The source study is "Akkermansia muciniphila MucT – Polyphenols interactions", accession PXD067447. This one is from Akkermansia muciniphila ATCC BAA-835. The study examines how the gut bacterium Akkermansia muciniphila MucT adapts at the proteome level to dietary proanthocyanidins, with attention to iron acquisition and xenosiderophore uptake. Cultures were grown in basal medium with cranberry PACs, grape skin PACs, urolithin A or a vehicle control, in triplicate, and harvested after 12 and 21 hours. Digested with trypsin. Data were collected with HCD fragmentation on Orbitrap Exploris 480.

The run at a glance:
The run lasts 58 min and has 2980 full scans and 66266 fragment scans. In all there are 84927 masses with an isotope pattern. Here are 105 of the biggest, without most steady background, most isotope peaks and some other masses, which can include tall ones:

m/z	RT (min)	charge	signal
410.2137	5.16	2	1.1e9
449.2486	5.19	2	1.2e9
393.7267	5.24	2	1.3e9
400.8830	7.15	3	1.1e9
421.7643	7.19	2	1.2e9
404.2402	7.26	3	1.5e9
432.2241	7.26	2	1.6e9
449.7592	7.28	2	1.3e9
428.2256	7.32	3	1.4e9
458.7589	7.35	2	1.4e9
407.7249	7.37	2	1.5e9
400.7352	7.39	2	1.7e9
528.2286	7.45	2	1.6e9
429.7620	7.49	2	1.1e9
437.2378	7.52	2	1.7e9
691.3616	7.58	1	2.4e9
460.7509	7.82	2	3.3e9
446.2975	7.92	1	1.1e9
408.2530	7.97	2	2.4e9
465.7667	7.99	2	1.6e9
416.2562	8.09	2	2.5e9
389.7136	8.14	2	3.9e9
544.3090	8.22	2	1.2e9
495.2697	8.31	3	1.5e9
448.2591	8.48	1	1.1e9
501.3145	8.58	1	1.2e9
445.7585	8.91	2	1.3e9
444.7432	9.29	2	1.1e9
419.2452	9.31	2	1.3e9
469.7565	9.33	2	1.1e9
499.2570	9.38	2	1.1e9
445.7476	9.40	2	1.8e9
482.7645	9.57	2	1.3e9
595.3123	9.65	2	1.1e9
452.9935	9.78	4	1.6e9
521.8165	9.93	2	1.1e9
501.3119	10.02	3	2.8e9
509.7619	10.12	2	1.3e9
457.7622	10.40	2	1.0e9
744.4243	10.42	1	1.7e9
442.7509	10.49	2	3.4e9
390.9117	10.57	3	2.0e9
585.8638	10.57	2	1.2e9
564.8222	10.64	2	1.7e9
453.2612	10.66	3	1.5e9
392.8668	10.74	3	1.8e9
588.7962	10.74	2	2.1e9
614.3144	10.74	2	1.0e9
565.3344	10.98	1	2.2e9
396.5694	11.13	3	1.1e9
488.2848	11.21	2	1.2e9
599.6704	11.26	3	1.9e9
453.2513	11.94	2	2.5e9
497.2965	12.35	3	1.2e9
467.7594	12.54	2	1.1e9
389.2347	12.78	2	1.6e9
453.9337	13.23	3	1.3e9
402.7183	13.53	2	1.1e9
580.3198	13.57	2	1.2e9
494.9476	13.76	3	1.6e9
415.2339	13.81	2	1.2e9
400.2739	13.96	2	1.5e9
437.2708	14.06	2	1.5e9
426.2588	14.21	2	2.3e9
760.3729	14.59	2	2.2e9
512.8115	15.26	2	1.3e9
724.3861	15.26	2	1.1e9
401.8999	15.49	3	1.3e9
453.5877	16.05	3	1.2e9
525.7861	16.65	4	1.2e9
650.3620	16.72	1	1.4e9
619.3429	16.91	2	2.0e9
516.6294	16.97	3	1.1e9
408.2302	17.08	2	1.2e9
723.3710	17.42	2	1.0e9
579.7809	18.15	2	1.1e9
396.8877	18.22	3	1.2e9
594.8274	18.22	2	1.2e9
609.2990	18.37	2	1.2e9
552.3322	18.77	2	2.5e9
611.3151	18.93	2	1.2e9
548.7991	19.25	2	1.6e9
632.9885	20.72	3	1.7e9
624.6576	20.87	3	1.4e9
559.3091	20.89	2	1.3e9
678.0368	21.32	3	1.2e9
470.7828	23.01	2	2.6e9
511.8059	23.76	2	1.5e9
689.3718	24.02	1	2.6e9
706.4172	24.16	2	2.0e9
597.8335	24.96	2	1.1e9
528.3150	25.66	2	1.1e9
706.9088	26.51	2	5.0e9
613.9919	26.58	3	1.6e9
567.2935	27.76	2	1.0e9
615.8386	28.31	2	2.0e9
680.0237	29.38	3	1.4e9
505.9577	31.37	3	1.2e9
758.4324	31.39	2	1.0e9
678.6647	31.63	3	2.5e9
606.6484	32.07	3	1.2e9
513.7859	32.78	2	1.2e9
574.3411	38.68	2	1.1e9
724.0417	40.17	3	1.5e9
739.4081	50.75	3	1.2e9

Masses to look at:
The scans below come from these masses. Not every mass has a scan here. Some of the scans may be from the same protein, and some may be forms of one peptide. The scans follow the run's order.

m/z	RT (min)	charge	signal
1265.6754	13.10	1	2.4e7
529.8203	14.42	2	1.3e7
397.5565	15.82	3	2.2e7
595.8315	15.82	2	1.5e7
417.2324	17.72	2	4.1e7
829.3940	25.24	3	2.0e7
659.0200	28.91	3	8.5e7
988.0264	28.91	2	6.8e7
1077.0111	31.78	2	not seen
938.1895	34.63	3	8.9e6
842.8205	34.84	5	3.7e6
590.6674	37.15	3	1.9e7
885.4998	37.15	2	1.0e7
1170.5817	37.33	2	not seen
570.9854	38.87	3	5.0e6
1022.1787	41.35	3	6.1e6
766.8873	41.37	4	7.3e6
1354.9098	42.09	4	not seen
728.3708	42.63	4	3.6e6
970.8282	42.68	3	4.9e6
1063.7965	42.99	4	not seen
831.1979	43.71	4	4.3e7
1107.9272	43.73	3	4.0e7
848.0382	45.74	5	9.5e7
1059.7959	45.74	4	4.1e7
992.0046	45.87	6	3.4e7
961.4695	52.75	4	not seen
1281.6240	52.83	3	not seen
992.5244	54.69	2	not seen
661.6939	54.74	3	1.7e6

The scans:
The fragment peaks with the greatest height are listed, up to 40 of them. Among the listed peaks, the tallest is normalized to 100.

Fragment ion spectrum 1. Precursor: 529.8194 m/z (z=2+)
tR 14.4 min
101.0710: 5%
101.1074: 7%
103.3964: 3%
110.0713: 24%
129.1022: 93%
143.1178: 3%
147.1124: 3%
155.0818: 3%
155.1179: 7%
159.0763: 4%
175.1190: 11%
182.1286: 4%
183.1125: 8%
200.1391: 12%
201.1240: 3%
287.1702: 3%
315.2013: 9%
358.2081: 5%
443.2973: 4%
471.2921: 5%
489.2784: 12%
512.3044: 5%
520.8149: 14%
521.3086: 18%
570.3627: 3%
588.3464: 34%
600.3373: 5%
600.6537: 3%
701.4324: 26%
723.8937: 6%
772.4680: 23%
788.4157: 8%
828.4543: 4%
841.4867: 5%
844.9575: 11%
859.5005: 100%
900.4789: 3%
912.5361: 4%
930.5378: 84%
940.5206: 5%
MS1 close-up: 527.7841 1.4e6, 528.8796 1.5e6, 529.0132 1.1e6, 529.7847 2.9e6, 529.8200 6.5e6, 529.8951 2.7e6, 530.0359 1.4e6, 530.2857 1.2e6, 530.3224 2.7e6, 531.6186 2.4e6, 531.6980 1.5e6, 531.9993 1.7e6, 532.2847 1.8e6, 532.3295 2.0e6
Interpretation: KASAIVNLSR
Reliability: 99%
Other contenders: none
From: Endonuclease III (nth, B2UP17)
Peak annotations:
mz,ion
175.12,y1
489.28,y4
588.35,y5
701.43,y6
772.47,y7
859.50,y8
930.54,y9
200.14,b2
287.17,b3
358.21,b4
471.29,b5
570.36,b6
841.49,y8-H2O
182.13,b2-H2O
183.11,b2-NH3
101.11,a1
443.30,a5
520.81,precursor-H2O^2
521.31,precursor-NH3^2
159.08,internal-AS
201.12,internal-LS

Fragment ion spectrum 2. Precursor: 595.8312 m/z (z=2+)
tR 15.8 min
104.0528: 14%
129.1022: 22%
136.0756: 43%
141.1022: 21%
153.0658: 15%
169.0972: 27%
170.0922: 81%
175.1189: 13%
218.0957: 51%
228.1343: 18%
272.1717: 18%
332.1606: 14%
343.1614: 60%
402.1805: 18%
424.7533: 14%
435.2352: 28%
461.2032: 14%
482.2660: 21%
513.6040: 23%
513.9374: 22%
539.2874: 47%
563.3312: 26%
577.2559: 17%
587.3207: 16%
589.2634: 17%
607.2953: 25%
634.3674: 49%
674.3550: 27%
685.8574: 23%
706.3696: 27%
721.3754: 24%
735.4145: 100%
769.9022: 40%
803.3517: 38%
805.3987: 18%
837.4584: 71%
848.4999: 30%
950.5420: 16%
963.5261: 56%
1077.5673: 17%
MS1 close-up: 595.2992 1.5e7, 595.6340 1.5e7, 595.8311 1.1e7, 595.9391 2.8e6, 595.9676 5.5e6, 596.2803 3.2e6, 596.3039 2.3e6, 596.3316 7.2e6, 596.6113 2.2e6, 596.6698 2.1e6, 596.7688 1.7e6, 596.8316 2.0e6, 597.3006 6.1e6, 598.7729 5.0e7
Interpretation: LNDLTAKYPR
Reliability: 99%
Other contenders: none
From: Alpha-glucan phosphorylase (Amuc_0235, B2UMC9)
Peak annotations:
mz,ion
175.12,y1
272.17,y2
435.24,y3
563.33,y4
634.37,y5
735.41,y6
848.50,y7
424.75,y7^2
963.53,y8
482.27,y8^2
1077.57,y9
539.29,y9^2
228.13,b2
343.16,b3
587.32,precursor-NH3^2
136.08,Y immonium

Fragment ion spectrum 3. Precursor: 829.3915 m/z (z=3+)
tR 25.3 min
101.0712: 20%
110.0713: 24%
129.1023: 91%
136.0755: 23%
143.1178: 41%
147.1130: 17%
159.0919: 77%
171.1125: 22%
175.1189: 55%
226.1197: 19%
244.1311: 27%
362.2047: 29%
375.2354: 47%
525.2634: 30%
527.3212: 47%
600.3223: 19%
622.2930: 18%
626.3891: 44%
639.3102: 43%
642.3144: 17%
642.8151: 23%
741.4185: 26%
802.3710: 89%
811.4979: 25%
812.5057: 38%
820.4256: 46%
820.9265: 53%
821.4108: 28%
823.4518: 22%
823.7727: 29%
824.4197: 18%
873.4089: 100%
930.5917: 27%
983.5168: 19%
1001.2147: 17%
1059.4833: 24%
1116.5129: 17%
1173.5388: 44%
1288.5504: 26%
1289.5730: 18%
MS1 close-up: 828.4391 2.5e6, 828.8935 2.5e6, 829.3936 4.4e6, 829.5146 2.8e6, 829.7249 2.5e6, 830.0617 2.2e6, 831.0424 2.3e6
Interpretation: AVDKIVDNQNTDGGWAYNYNTK
Reliability: 99%
Other contenders: none
From: Terpene cyclase/mutase family protein (Amuc_1124, B2UR65)
Peak annotations:
mz,ion
147.11,y1
362.20,y3
525.26,y4
639.31,y5
802.37,y6
873.41,y7
1059.48,y8
1116.51,y9
1173.54,y10
1288.55,y11
171.11,b2
527.32,b5
626.39,b6
741.42,b7
983.52,b9
129.10,y1-H2O
622.29,y5-NH3
143.12,a2
244.13,internal-DK
101.07,Q immonium
136.08,Y immonium
159.09,W immonium

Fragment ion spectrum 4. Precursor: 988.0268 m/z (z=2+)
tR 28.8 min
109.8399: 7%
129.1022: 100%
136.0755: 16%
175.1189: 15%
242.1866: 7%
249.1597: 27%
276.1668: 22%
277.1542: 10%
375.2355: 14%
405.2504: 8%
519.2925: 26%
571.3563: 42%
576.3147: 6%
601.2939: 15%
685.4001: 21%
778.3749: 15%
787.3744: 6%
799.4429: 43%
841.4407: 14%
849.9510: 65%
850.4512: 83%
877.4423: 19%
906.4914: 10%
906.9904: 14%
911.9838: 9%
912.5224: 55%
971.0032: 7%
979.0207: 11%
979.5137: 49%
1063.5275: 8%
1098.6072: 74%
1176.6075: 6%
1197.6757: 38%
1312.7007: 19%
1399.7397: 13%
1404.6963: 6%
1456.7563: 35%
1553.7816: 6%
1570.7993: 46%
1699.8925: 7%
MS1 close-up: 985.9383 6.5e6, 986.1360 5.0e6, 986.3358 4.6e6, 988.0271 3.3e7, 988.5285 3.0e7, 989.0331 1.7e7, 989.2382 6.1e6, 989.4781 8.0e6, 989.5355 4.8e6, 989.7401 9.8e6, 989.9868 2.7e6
Interpretation: YLKNGSDVWLNNPVVTR
Reliability: 99%
Other contenders: none
From: Alpha-glucan phosphorylase (Amuc_0235, B2UMC9)
Peak annotations:
mz,ion
175.12,y1
276.17,y2
375.24,y3
571.36,y5
685.40,y6
799.44,y7
912.52,y8
1098.61,y9
1197.68,y10
1312.70,y11
1399.74,y12
1456.76,y13
1570.80,y14
849.95,y15^2
906.49,y16^2
277.15,b2
405.25,b3
519.29,b4
576.31,b5
778.37,b7
877.44,b8
1063.53,b9
1176.61,b10
1404.70,b12
1699.89,b15
850.45,b15^2
1553.78,y14-NH3
841.44,b15-H2O^2
249.16,a2
979.02,precursor-H2O^2
979.51,precursor-NH3^2
242.19,internal-LK
136.08,Y immonium
906.99,y16^2 iso1

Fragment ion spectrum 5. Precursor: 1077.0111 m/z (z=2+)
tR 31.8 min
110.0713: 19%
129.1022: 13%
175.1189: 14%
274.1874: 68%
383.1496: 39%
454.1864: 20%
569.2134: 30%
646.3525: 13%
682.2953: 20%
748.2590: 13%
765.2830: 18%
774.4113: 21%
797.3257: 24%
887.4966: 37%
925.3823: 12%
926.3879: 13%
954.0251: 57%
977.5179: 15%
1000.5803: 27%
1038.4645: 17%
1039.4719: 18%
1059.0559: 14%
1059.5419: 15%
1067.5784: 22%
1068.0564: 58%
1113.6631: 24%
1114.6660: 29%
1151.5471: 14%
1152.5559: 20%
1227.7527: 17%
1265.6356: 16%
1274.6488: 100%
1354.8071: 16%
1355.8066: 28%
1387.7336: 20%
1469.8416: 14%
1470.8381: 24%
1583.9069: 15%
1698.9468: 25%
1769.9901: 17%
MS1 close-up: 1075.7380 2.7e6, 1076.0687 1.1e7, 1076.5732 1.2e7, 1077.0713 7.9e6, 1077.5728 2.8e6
Interpretation: DGENCFVIPEAPAHLSPEAR at M+1
Reliability: 60%
Other contenders: none
From: Alpha-glucan phosphorylase (Amuc_0235, B2UMC9), if the peptide is right
Peak annotations:
mz,ion
175.12,y1
977.52,y9
1274.65,y12
1387.73,y13
765.28,b7
748.26,b7-NH3
110.07,H immonium

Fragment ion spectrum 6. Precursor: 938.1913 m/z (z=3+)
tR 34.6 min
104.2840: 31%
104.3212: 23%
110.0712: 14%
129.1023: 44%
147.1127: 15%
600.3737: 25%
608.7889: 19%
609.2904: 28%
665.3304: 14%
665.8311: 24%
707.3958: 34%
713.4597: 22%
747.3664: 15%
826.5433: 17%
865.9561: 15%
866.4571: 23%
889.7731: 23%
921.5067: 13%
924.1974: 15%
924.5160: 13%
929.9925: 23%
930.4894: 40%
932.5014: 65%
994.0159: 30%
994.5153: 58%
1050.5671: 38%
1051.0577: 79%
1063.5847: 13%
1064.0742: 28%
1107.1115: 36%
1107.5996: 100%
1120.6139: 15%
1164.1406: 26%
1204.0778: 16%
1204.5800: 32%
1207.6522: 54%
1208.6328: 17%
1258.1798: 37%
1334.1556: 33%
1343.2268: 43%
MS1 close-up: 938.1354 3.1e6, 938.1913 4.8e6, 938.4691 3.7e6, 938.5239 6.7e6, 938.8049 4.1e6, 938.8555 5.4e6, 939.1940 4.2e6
Interpretation: KGLTSILLQQTTDTTGIIRPLGENSR
Reliability: 60%
Other contenders: none
From: non-specific protein-tyrosine kinase (Amuc_2078, B2UPB6), if the peptide is right
Peak annotations:
mz,ion
707.40,y13^2
865.96,y16^2
929.99,y17^2
994.02,y18^2
1050.57,y19^2
1107.11,y20^2
600.37,b6
713.46,b7
826.54,b8
866.46,y16^2 iso1
930.49,y17^2 iso1
994.52,y18^2 iso1

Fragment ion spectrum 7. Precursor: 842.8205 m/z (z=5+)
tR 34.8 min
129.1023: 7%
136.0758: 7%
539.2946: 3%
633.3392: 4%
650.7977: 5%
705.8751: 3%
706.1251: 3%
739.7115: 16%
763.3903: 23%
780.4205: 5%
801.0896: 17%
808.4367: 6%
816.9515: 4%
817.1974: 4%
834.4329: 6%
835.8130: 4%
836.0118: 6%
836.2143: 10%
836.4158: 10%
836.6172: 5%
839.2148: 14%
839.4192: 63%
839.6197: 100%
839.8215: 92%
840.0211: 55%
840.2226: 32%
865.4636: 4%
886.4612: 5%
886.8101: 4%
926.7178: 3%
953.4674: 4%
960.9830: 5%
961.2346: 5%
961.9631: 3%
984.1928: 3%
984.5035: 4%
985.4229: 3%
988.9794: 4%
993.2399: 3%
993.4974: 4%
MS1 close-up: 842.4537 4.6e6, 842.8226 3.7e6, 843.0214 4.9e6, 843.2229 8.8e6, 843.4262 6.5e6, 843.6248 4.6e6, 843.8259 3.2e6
Interpretation: QIEHYNEAYLEYQKIAGSAGSQNPIAVSLRDRMNSTR
Reliability: 60%
Other contenders: none
From: non-specific protein-tyrosine kinase (Amuc_2078, B2UPB6), if the peptide is right
Peak annotations:
mz,ion
808.44,y14^2
539.29,y14^3
865.46,y15^2
739.71,y21^3
763.39,y22^3
801.09,y23^3
886.46,y25^3
985.42,b8
961.96,b15^2
953.47,b15-NH3^2
988.98,b16-NH3^2
839.21,precursor-H2O^5
839.42,precursor-NH3^5
136.08,Y immonium
839.62,precursor-NH3^5 iso1
839.82,precursor-NH3^5 iso2
840.02,precursor-NH3^5 iso3

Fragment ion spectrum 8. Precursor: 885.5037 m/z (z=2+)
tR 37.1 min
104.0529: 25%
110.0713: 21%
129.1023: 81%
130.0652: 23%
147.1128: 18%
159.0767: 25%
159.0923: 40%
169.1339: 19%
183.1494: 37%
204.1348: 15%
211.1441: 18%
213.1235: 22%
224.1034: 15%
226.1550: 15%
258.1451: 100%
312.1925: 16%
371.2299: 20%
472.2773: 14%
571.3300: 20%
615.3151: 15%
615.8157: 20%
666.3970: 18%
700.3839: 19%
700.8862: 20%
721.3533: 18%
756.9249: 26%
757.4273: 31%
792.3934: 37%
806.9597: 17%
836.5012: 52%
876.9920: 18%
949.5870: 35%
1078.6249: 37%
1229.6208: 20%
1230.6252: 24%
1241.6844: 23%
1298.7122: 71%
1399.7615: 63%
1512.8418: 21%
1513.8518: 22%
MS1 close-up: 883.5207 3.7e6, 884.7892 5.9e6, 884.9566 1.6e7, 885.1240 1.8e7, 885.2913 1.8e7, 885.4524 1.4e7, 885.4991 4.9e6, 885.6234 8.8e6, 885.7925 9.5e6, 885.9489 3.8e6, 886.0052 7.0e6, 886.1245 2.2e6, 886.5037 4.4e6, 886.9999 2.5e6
Interpretation: SAVLTGYELGLSRYLK
Reliability: 90%
Other contenders: none
From: Alpha-glucan phosphorylase (Amuc_0235, B2UMC9)
Peak annotations:
mz,ion
147.11,y1
666.40,y5
836.50,y7
949.59,y8
1078.62,y9
1241.68,y10
1298.71,y11
1399.76,y12
700.38,y12^2
1512.84,y13
756.92,y13^2
159.08,b2
258.15,b3
371.23,b4
472.28,b5
129.10,y1-H2O
700.89,y12^2 iso1
757.43,y13^2 iso1
1513.85,y13 iso1

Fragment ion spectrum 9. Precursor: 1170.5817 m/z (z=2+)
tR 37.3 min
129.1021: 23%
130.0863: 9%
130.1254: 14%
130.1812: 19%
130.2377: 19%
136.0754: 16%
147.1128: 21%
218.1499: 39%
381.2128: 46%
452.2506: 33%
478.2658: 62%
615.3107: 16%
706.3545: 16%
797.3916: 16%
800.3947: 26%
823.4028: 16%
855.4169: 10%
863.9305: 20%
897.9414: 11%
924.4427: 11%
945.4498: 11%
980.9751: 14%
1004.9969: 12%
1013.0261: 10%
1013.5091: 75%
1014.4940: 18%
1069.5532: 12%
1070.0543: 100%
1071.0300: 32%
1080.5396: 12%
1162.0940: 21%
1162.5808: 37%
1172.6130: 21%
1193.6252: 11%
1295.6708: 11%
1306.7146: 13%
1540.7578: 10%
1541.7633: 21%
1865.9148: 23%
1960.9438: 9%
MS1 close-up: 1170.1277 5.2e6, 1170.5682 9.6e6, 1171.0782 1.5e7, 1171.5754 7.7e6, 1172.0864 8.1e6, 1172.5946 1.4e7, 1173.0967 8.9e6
Interpretation: SDIPSNEQIRTALDNAYAYAK
Reliability: 90%
Other contenders: none
From: Glutaminase (glsA, B2UL96)
Peak annotations:
mz,ion
147.11,y1
218.15,y2
381.21,y3
452.25,y4
615.31,y5
800.39,y7
1069.55,y19^2
1540.76,b14
129.10,y1-H2O
130.09,y1-NH3
136.08,Y immonium

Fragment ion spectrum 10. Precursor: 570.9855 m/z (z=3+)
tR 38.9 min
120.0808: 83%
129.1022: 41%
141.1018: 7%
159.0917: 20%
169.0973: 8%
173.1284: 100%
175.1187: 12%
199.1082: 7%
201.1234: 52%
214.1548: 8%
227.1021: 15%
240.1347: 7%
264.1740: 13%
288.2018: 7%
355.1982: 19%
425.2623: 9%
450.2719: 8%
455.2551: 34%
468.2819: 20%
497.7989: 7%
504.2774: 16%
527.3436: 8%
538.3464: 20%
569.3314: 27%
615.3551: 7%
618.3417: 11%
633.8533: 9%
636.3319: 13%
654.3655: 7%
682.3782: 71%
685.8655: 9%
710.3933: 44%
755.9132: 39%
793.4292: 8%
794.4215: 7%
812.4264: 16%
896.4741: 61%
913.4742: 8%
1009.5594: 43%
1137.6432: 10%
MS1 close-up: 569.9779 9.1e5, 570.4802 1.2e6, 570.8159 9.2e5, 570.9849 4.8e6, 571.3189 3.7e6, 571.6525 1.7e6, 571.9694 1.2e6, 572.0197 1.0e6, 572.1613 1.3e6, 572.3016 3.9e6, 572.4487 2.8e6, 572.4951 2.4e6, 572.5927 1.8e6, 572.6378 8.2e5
Interpretation: SLFPEKLWGDLHLR
Reliability: 99%
Other contenders: none
From: Endonuclease III (nth, B2UP17)
Peak annotations:
mz,ion
175.12,y1
288.20,y2
425.26,y3
538.35,y4
710.39,y6
896.47,y7
1009.56,y8
1137.64,y9
569.33,y9^2
633.85,y10^2
682.38,y11^2
455.26,y11^3
755.91,y12^2
504.28,y12^3
201.12,b2
173.13,a2
199.11,internal-PE-CO
227.10,internal-PE
355.20,internal-PEK
468.28,internal-PEKL
654.37,internal-PEKLW
120.08,F immonium
159.09,W immonium

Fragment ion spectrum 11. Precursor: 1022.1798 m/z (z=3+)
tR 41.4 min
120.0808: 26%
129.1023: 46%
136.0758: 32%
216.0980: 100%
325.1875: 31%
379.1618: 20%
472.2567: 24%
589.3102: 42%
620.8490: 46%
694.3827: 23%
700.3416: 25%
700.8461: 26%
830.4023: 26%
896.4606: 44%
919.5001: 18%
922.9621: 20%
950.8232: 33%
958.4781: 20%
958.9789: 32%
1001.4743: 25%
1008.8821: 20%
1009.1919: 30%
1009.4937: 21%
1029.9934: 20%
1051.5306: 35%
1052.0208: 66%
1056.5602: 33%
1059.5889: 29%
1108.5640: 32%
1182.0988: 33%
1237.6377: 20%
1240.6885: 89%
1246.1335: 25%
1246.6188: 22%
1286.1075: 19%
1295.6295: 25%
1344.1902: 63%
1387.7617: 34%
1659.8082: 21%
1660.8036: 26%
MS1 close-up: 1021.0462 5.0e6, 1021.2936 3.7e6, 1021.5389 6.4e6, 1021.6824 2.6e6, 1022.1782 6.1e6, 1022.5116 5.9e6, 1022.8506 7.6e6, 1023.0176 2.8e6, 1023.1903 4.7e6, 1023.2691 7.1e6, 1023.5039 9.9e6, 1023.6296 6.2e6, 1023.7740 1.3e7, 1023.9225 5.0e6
Interpretation: TNYPVQFIWAGKPYPMDHGAIEIFNR
Reliability: 90%
Other contenders: none
From: Alpha-glucan phosphorylase (Amuc_0235, B2UMC9)
Peak annotations:
mz,ion
919.50,y8
1056.56,y9
700.34,y12^2
1659.81,y14
830.40,y14^2
922.96,y16^2
958.48,y17^2
216.10,b2
379.16,b3
325.19,internal-PVQ
472.26,internal-PVQF
120.08,F immonium
136.08,Y immonium
700.85,y12^2 iso1
958.98,y17^2 iso1
1660.80,y14 iso1

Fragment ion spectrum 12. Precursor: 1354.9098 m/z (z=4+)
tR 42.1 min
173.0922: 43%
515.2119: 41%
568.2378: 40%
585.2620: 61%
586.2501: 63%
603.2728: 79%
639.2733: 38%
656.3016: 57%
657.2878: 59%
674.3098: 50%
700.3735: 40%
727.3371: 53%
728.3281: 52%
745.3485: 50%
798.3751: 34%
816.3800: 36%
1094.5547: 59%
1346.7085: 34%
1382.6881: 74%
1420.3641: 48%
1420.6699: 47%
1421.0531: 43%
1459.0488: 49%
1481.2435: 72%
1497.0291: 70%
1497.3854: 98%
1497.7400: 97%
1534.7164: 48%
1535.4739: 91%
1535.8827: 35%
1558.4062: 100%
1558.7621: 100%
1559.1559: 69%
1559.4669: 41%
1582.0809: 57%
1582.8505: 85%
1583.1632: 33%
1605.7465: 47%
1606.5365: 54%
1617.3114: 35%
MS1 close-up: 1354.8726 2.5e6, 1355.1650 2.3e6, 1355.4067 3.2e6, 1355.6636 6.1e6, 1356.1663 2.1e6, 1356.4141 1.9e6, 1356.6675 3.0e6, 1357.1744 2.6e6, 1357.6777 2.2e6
Interpretation: no peptide assigned

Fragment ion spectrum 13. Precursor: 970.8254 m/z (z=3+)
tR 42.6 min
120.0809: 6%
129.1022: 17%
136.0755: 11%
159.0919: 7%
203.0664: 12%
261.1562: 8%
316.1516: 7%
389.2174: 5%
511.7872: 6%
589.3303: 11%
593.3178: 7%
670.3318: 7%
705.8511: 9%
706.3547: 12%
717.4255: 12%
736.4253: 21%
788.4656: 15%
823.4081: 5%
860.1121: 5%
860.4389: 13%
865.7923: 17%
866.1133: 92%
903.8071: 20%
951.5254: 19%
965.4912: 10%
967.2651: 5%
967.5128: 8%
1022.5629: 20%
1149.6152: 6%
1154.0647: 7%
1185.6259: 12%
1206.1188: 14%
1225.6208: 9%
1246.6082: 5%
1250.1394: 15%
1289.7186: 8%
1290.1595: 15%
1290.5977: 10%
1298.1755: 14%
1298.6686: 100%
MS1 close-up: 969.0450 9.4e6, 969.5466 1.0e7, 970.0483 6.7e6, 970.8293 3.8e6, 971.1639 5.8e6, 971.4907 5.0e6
Relative to scan 9, this peptide measures about 570.31 Da heavier. Shifted by that mass: scan 9's y1 to 717.43 (y7 here), y2 to 788.47 (y8 here), y3 to 951.53 (y9 here), y4 to 1022.56 (y10 here), y5 to 1185.63 (y11 here).
Interpretation: SDIPSNEQIRTALDNAYAYAKTVQGGK
Reliability: 90%
Other contenders: none
From: Glutaminase (glsA, B2UL96)
Peak annotations:
mz,ion
261.16,y3
389.22,y4
589.33,y6
717.43,y7
788.47,y8
951.53,y9
1022.56,y10
511.79,y10^2
1185.63,y11
593.32,y11^2
1206.12,y22^2
1298.18,y24^2
203.07,b2
316.15,b3
129.10,y1-H2O
136.08,Y immonium

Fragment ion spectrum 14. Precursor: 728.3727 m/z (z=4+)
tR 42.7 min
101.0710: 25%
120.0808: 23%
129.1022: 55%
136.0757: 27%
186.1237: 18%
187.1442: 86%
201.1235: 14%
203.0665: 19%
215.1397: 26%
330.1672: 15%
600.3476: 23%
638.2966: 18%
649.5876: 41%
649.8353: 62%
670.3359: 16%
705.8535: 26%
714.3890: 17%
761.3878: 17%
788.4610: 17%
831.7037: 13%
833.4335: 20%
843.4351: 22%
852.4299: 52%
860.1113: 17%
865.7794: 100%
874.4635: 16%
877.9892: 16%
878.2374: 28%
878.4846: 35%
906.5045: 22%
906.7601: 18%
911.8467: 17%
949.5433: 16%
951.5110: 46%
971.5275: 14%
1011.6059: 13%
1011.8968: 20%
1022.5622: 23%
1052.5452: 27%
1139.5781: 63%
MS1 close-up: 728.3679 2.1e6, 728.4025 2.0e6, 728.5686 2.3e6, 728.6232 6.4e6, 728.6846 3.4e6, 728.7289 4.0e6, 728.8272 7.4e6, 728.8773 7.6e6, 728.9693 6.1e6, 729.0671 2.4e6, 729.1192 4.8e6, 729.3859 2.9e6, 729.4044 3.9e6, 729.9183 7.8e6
Same neutral mass as scan 13, at another charge and at about the same time. Shared peaks include that scan's b2, y8 and y10.
Interpretation: SDIPSNEQIRTALDNAYAYAKTVQGGK
Reliability: 60%
Other contenders: none
From: Glutaminase (glsA, B2UL96), if the peptide is right
Peak annotations:
mz,ion
788.46,y8
1022.56,y10
833.43,y23^3
865.78,y24^3
649.59,y24^4
203.07,b2
129.10,y1-H2O
186.12,y2-H2O
101.07,Q immonium
136.08,Y immonium
649.84,y24^4 iso1
Probable co-eluting peptide: FGISTVTISSWMK (2+), giving y5 638.30, y7 852.43, y9 1052.55, y10 1139.58

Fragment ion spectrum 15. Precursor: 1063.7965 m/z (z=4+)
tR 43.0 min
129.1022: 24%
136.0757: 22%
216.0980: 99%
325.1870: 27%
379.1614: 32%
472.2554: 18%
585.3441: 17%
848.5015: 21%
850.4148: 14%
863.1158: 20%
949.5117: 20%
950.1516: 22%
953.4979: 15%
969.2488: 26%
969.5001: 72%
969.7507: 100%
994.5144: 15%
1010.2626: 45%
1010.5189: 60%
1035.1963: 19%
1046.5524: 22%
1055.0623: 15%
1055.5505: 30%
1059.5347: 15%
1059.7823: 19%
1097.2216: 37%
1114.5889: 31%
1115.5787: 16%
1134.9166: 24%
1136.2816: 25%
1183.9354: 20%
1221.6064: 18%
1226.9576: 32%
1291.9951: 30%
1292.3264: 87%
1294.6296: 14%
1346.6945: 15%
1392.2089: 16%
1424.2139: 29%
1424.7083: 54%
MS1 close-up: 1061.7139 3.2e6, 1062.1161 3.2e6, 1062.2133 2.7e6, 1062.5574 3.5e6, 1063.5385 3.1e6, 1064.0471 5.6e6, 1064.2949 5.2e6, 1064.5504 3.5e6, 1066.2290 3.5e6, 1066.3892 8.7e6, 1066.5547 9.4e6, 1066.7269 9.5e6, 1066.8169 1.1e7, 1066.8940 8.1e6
Relative to scan 11, this peptide measures about 1187.64 Da heavier. Shared peaks include scan 11's b2 and b3. Moved by the same mass, divided by the ion's charge: scan 11's y14^2 to 1424.21 (y24^2 here).
Interpretation: TNYPVQFIWAGKPYPM(+15.99)DHGAIEIFNRLNDLTAKYPR
Reliability: 90%
Other contenders: none
From: Alpha-glucan phosphorylase (Amuc_0235, B2UMC9)
Peak annotations:
mz,ion
848.50,y7
1114.59,y19^2
863.12,y22^3
1424.21,y24^2
1035.20,y27^3
1134.92,y29^3
1183.94,y30^3
1292.00,y33^3
969.25,y33^4
216.10,b2
379.16,b3
850.41,b7
1097.22,b28^3
1392.21,y24-CH4SO^2
1059.53,precursor-NH3^4
325.19,internal-PVQ
472.26,internal-PVQF
136.08,Y immonium
969.50,y33^4 iso1
969.75,y33^4 iso2
1059.78,precursor-NH3^4 iso1
1292.33,y33^3 iso1
1424.71,y24^2 iso1

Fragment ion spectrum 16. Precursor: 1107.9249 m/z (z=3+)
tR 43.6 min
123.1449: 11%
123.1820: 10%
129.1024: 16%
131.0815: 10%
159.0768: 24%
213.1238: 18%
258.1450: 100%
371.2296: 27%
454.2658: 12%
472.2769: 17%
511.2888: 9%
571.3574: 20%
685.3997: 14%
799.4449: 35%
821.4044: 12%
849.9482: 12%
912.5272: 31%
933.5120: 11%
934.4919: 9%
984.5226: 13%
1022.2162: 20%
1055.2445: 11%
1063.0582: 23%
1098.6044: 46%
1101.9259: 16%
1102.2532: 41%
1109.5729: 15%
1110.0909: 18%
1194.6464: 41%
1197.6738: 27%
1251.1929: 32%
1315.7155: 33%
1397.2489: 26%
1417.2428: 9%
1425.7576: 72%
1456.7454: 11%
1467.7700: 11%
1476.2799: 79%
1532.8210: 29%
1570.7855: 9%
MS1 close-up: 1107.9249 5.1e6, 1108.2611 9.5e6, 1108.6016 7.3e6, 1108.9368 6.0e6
Against scan 4, the neutral mass is about 1346.71 Da heavier. Shared peaks include that scan's y6, y7, y8, y9, y10, y13, y14 and y15^2.
Interpretation: SAVLTGYELGLSRYLKNGSDVWLNNPVVTR
Reliability: 99%
Other contenders: none
From: Alpha-glucan phosphorylase (Amuc_0235, B2UMC9)
Peak annotations:
mz,ion
571.36,y5
685.40,y6
799.44,y7
912.53,y8
1098.60,y9
1197.67,y10
1456.75,y13
1570.79,y14
849.95,y15^2
1194.65,y21^2
1251.19,y22^2
1315.72,y23^2
1397.25,y24^2
1425.76,y25^2
1476.28,y26^2
1532.82,y27^2
1022.22,y27^3
159.08,b2
258.15,b3
371.23,b4
472.28,b5
821.40,b8
934.49,b9
933.51,b17^2
1063.06,b20^2
1417.24,y25-NH3^2
1467.77,y26-NH3^2
454.27,b5-H2O
511.29,b6-H2O
131.08,a2
1101.93,precursor-H2O^3
1102.25,precursor-NH3^3

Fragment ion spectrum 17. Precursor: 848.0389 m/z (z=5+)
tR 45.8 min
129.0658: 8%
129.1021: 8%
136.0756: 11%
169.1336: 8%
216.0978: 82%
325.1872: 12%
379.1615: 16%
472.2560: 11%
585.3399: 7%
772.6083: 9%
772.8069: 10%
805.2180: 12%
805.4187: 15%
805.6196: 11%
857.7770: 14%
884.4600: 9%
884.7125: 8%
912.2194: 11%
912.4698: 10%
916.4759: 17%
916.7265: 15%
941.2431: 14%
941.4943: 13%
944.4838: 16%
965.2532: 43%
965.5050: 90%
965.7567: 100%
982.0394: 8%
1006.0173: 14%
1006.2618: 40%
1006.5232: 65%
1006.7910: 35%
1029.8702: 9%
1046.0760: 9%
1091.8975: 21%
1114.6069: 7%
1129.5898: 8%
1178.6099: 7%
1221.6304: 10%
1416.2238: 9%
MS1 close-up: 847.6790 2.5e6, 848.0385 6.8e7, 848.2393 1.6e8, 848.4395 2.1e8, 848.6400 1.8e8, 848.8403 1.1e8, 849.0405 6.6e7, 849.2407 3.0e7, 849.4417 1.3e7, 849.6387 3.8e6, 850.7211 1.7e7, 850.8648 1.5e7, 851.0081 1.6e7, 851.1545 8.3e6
Against scan 15, the neutral mass is about 16.00 Da lighter. The peaks in common include that scan's b2, b3 and y19^2. Shifted by that mass, divided by the ion's charge: scan 15's b28^3 to 1091.90, y22^3 to 857.78, y24^2 to 1416.22, y27^3 to 1029.87, y29^3 to 1129.59.
Interpretation: TNYPVQFIWAGKPYPMDHGAIEIFNRLNDLTAKYPR
Reliability: 90%
Other contenders: none
From: Alpha-glucan phosphorylase (Amuc_0235, B2UMC9)
Peak annotations:
mz,ion
982.04,y16^2
1046.08,y18^2
1114.61,y19^2
857.78,y22^3
1416.22,y24^2
944.48,y24^3
1029.87,y27^3
1129.59,y29^3
1178.61,y30^3
216.10,b2
379.16,b3
1091.90,b28^3
325.19,internal-PVQ
472.26,internal-PVQF
585.34,internal-PVQFI
136.08,Y immonium

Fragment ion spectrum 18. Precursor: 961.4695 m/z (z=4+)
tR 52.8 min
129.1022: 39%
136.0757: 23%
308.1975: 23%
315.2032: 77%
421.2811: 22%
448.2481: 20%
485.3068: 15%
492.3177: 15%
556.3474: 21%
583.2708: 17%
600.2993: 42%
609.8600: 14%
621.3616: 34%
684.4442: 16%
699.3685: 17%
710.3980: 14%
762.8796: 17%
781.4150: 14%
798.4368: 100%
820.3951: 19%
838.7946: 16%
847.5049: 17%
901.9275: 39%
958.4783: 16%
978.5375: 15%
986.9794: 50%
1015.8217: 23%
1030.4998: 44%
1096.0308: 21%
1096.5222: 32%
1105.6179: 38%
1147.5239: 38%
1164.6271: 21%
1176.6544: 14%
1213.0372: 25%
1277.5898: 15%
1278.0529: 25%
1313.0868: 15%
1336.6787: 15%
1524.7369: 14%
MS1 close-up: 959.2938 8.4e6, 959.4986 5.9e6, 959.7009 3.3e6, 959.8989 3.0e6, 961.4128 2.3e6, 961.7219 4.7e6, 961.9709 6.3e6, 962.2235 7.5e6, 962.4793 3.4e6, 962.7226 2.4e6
Interpretation: VVKEENVPPILAEMCMSGLYDSTGDWMYKAGLPAK
Reliability: 99%
Other contenders: none
From: Glutaminase (glsA, B2UL96)
Peak annotations:
mz,ion
315.20,y3
485.31,y5
556.35,y6
684.44,y7
847.50,y8
978.54,y9
1164.63,y10
1336.68,y12
1524.74,y14
762.88,y14^2
820.40,y15^2
901.93,y16^2
958.48,y17^2
986.98,y18^2
1030.50,y19^2
1096.03,y20^2
1147.52,y21^2
1213.04,y22^2
1313.09,y24^2
1015.82,y28^3
699.37,b6
798.44,b7
448.25,b8^2
1105.62,b10
609.86,b11^2
1096.52,b29^3
129.10,y1-H2O
781.42,b7-NH3
308.20,internal-PPI
421.28,internal-PPIL
492.32,internal-PPILA
621.36,internal-PPILAE
136.08,Y immonium

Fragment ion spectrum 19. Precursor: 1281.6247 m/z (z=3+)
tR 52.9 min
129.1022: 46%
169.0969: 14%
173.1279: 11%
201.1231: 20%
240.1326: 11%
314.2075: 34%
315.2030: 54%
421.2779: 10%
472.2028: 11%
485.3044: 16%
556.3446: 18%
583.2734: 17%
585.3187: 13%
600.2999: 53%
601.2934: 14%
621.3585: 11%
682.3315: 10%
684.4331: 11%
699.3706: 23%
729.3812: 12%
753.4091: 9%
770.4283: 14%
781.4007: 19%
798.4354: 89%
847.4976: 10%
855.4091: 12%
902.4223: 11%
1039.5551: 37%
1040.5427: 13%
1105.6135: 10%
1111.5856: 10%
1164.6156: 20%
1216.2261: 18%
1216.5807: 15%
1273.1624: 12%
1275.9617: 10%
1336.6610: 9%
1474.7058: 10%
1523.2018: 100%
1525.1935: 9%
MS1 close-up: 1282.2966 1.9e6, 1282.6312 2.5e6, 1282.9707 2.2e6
Same neutral mass as scan 18, in a different charge state and at about the same time. The peaks in common include scan 18's b10, y3, y5, y6, y7, y8, y10 and y12.
Interpretation: VVKEENVPPILAEMCMSGLYDSTGDWMYKAGLPAK
Reliability: 90%
Other contenders: none
From: Glutaminase (glsA, B2UL96)
Peak annotations:
mz,ion
315.20,y3
485.30,y5
556.34,y6
684.43,y7
847.50,y8
1164.62,y10
1336.66,y12
1474.71,y27^2
1523.20,y28^2
585.32,b5
699.37,b6
798.44,b7
1105.61,b10
129.10,y1-H2O
201.12,y2-NH3
682.33,b6-NH3
781.40,b7-NH3
1275.96,precursor-NH3^3
169.10,internal-PA
421.28,internal-PPIL
472.20,internal-EENV
621.36,internal-PPILAE

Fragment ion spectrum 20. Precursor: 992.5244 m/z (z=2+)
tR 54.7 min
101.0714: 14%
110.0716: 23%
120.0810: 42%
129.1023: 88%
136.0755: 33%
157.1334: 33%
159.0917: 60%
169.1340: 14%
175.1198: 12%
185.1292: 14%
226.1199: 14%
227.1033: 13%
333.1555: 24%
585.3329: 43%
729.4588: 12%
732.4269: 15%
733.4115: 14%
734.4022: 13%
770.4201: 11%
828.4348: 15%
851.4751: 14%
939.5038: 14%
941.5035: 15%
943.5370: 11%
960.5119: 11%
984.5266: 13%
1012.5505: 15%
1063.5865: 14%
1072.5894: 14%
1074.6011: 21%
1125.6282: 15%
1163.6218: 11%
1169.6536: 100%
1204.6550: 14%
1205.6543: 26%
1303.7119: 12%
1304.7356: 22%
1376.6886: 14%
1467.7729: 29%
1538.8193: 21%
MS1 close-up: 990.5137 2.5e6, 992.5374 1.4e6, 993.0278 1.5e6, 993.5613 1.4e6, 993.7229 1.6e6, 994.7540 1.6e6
Interpretation: AFNLAYVMDLIGMKELR
Reliability: 90%
Other contenders: none
From: Glutaminase (glsA, B2UL96) (or a close relative)
Peak annotations:
mz,ion
175.12,y1
733.41,y6
1074.60,y9
1205.65,y10
1304.74,y11
1467.77,y12
734.40,y12^2
1538.82,y13
333.16,b3
120.08,F immonium
136.08,Y immonium

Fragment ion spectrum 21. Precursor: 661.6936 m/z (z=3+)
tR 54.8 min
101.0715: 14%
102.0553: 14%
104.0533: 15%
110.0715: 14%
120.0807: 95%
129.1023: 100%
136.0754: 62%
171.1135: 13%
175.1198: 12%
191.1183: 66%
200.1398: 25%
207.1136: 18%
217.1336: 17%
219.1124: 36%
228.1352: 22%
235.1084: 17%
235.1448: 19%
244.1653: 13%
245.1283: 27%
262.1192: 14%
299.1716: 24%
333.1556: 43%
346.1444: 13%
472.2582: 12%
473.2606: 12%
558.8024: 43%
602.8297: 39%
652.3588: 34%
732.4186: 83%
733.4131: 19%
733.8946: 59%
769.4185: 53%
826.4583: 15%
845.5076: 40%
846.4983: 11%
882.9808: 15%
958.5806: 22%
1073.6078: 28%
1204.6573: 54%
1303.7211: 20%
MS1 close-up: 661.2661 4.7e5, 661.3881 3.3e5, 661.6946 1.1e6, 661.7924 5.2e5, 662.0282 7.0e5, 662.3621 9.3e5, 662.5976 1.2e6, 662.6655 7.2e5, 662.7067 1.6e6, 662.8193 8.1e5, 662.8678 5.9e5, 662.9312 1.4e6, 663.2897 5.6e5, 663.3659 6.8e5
Interpretation: AFNLAYVMDLIGMKQLR
Reliability: 99%
Other contenders: none
From: Glutaminase (glsA, B2UL96)
Peak annotations:
mz,ion
175.12,y1
732.42,y6
845.51,y7
958.58,y8
1073.61,y9
1204.66,y10
602.83,y10^2
1303.72,y11
652.36,y11^2
733.89,y12^2
769.42,y13^2
882.98,y15^2
219.11,b2
333.16,b3
191.12,a2
171.11,internal-IG
200.14,internal-NL-CO
207.11,internal-AY-CO
228.14,internal-NL
235.11,internal-AY
262.12,internal-FN
299.17,internal-NLA
346.14,internal-VMD
101.07,Q immonium
104.05,M immonium
120.08,F immonium
136.08,Y immonium

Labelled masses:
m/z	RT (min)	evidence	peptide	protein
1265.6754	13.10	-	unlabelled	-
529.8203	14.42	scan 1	KASAIVNLSR	nth
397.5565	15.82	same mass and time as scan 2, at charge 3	LNDLTAKYPR	Alpha-glucan phosphorylase (B2UMC9)
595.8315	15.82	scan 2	LNDLTAKYPR	Alpha-glucan phosphorylase (B2UMC9)
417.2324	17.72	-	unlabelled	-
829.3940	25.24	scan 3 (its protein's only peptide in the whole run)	AVDKIVDNQNTDGGWAYNYNTK	Terpene cyclase/mutase family protein (B2UR65) (rests on one peptide)
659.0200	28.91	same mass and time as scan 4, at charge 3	YLKNGSDVWLNNPVVTR	Alpha-glucan phosphorylase (B2UMC9)
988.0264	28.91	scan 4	YLKNGSDVWLNNPVVTR	Alpha-glucan phosphorylase (B2UMC9)
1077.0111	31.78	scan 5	DGENCFVIPEAPAHLSPEAR at M+1 (uncertain)	Alpha-glucan phosphorylase (B2UMC9), if the peptide is right
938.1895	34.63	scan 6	KGLTSILLQQTTDTTGIIRPLGENSR (uncertain)	non-specific protein-tyrosine kinase (B2UPB6), if the peptide is right
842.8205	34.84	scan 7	QIEHYNEAYLEYQKIAGSAGSQNPIAVSLRDRMNSTR (uncertain)	non-specific protein-tyrosine kinase (B2UPB6), if the peptide is right
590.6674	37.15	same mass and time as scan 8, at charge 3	SAVLTGYELGLSRYLK	Alpha-glucan phosphorylase (B2UMC9)
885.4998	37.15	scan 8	SAVLTGYELGLSRYLK	Alpha-glucan phosphorylase (B2UMC9)
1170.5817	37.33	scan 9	SDIPSNEQIRTALDNAYAYAK	glsA
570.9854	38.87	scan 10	SLFPEKLWGDLHLR	nth
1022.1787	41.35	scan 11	TNYPVQFIWAGKPYPMDHGAIEIFNR	Alpha-glucan phosphorylase (B2UMC9)
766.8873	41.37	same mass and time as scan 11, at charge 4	TNYPVQFIWAGKPYPMDHGAIEIFNR	Alpha-glucan phosphorylase (B2UMC9)
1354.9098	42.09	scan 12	unlabelled	-
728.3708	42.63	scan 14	SDIPSNEQIRTALDNAYAYAKTVQGGK (uncertain)	glsA, if the peptide is right
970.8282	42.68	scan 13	SDIPSNEQIRTALDNAYAYAKTVQGGK	glsA
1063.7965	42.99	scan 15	TNYPVQFIWAGKPYPM(+15.99)DHGAIEIFNRLNDLTAKYPR	Alpha-glucan phosphorylase (B2UMC9)
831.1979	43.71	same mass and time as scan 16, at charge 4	SAVLTGYELGLSRYLKNGSDVWLNNPVVTR	Alpha-glucan phosphorylase (B2UMC9)
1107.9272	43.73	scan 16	SAVLTGYELGLSRYLKNGSDVWLNNPVVTR	Alpha-glucan phosphorylase (B2UMC9)
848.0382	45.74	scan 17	TNYPVQFIWAGKPYPMDHGAIEIFNRLNDLTAKYPR	Alpha-glucan phosphorylase (B2UMC9)
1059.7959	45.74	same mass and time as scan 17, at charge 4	TNYPVQFIWAGKPYPMDHGAIEIFNRLNDLTAKYPR	Alpha-glucan phosphorylase (B2UMC9)
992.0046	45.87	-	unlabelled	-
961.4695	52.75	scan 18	VVKEENVPPILAEMCMSGLYDSTGDWMYKAGLPAK	glsA
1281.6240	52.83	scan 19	VVKEENVPPILAEMCMSGLYDSTGDWMYKAGLPAK	glsA
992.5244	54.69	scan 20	AFNLAYVMDLIGMKELR	glsA (or a close relative)
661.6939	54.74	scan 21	AFNLAYVMDLIGMKQLR	glsA

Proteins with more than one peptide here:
- Scans 1 and 10: 2 peptides of Endonuclease III (nth, B2UP17). These scans cover residues 86-95 and 166-179 of its 212 residues.
- Scans 2, 4, 8, 11, 15, 16 and 17: 6 peptides of Alpha-glucan phosphorylase (Amuc_0235, B2UMC9). These scans cover residues 381-446 of its 554 residues. Scan 5 may belong here too.
- Scans 9, 13, 18, 19, 20 and 21: 5 peptides of Glutaminase (glsA, B2UL96). These scans cover residues 2-28, 73-89 and 228-262 of its 313 residues. 1 of the peptides could also come from a close relative. Scan 14 may belong here too.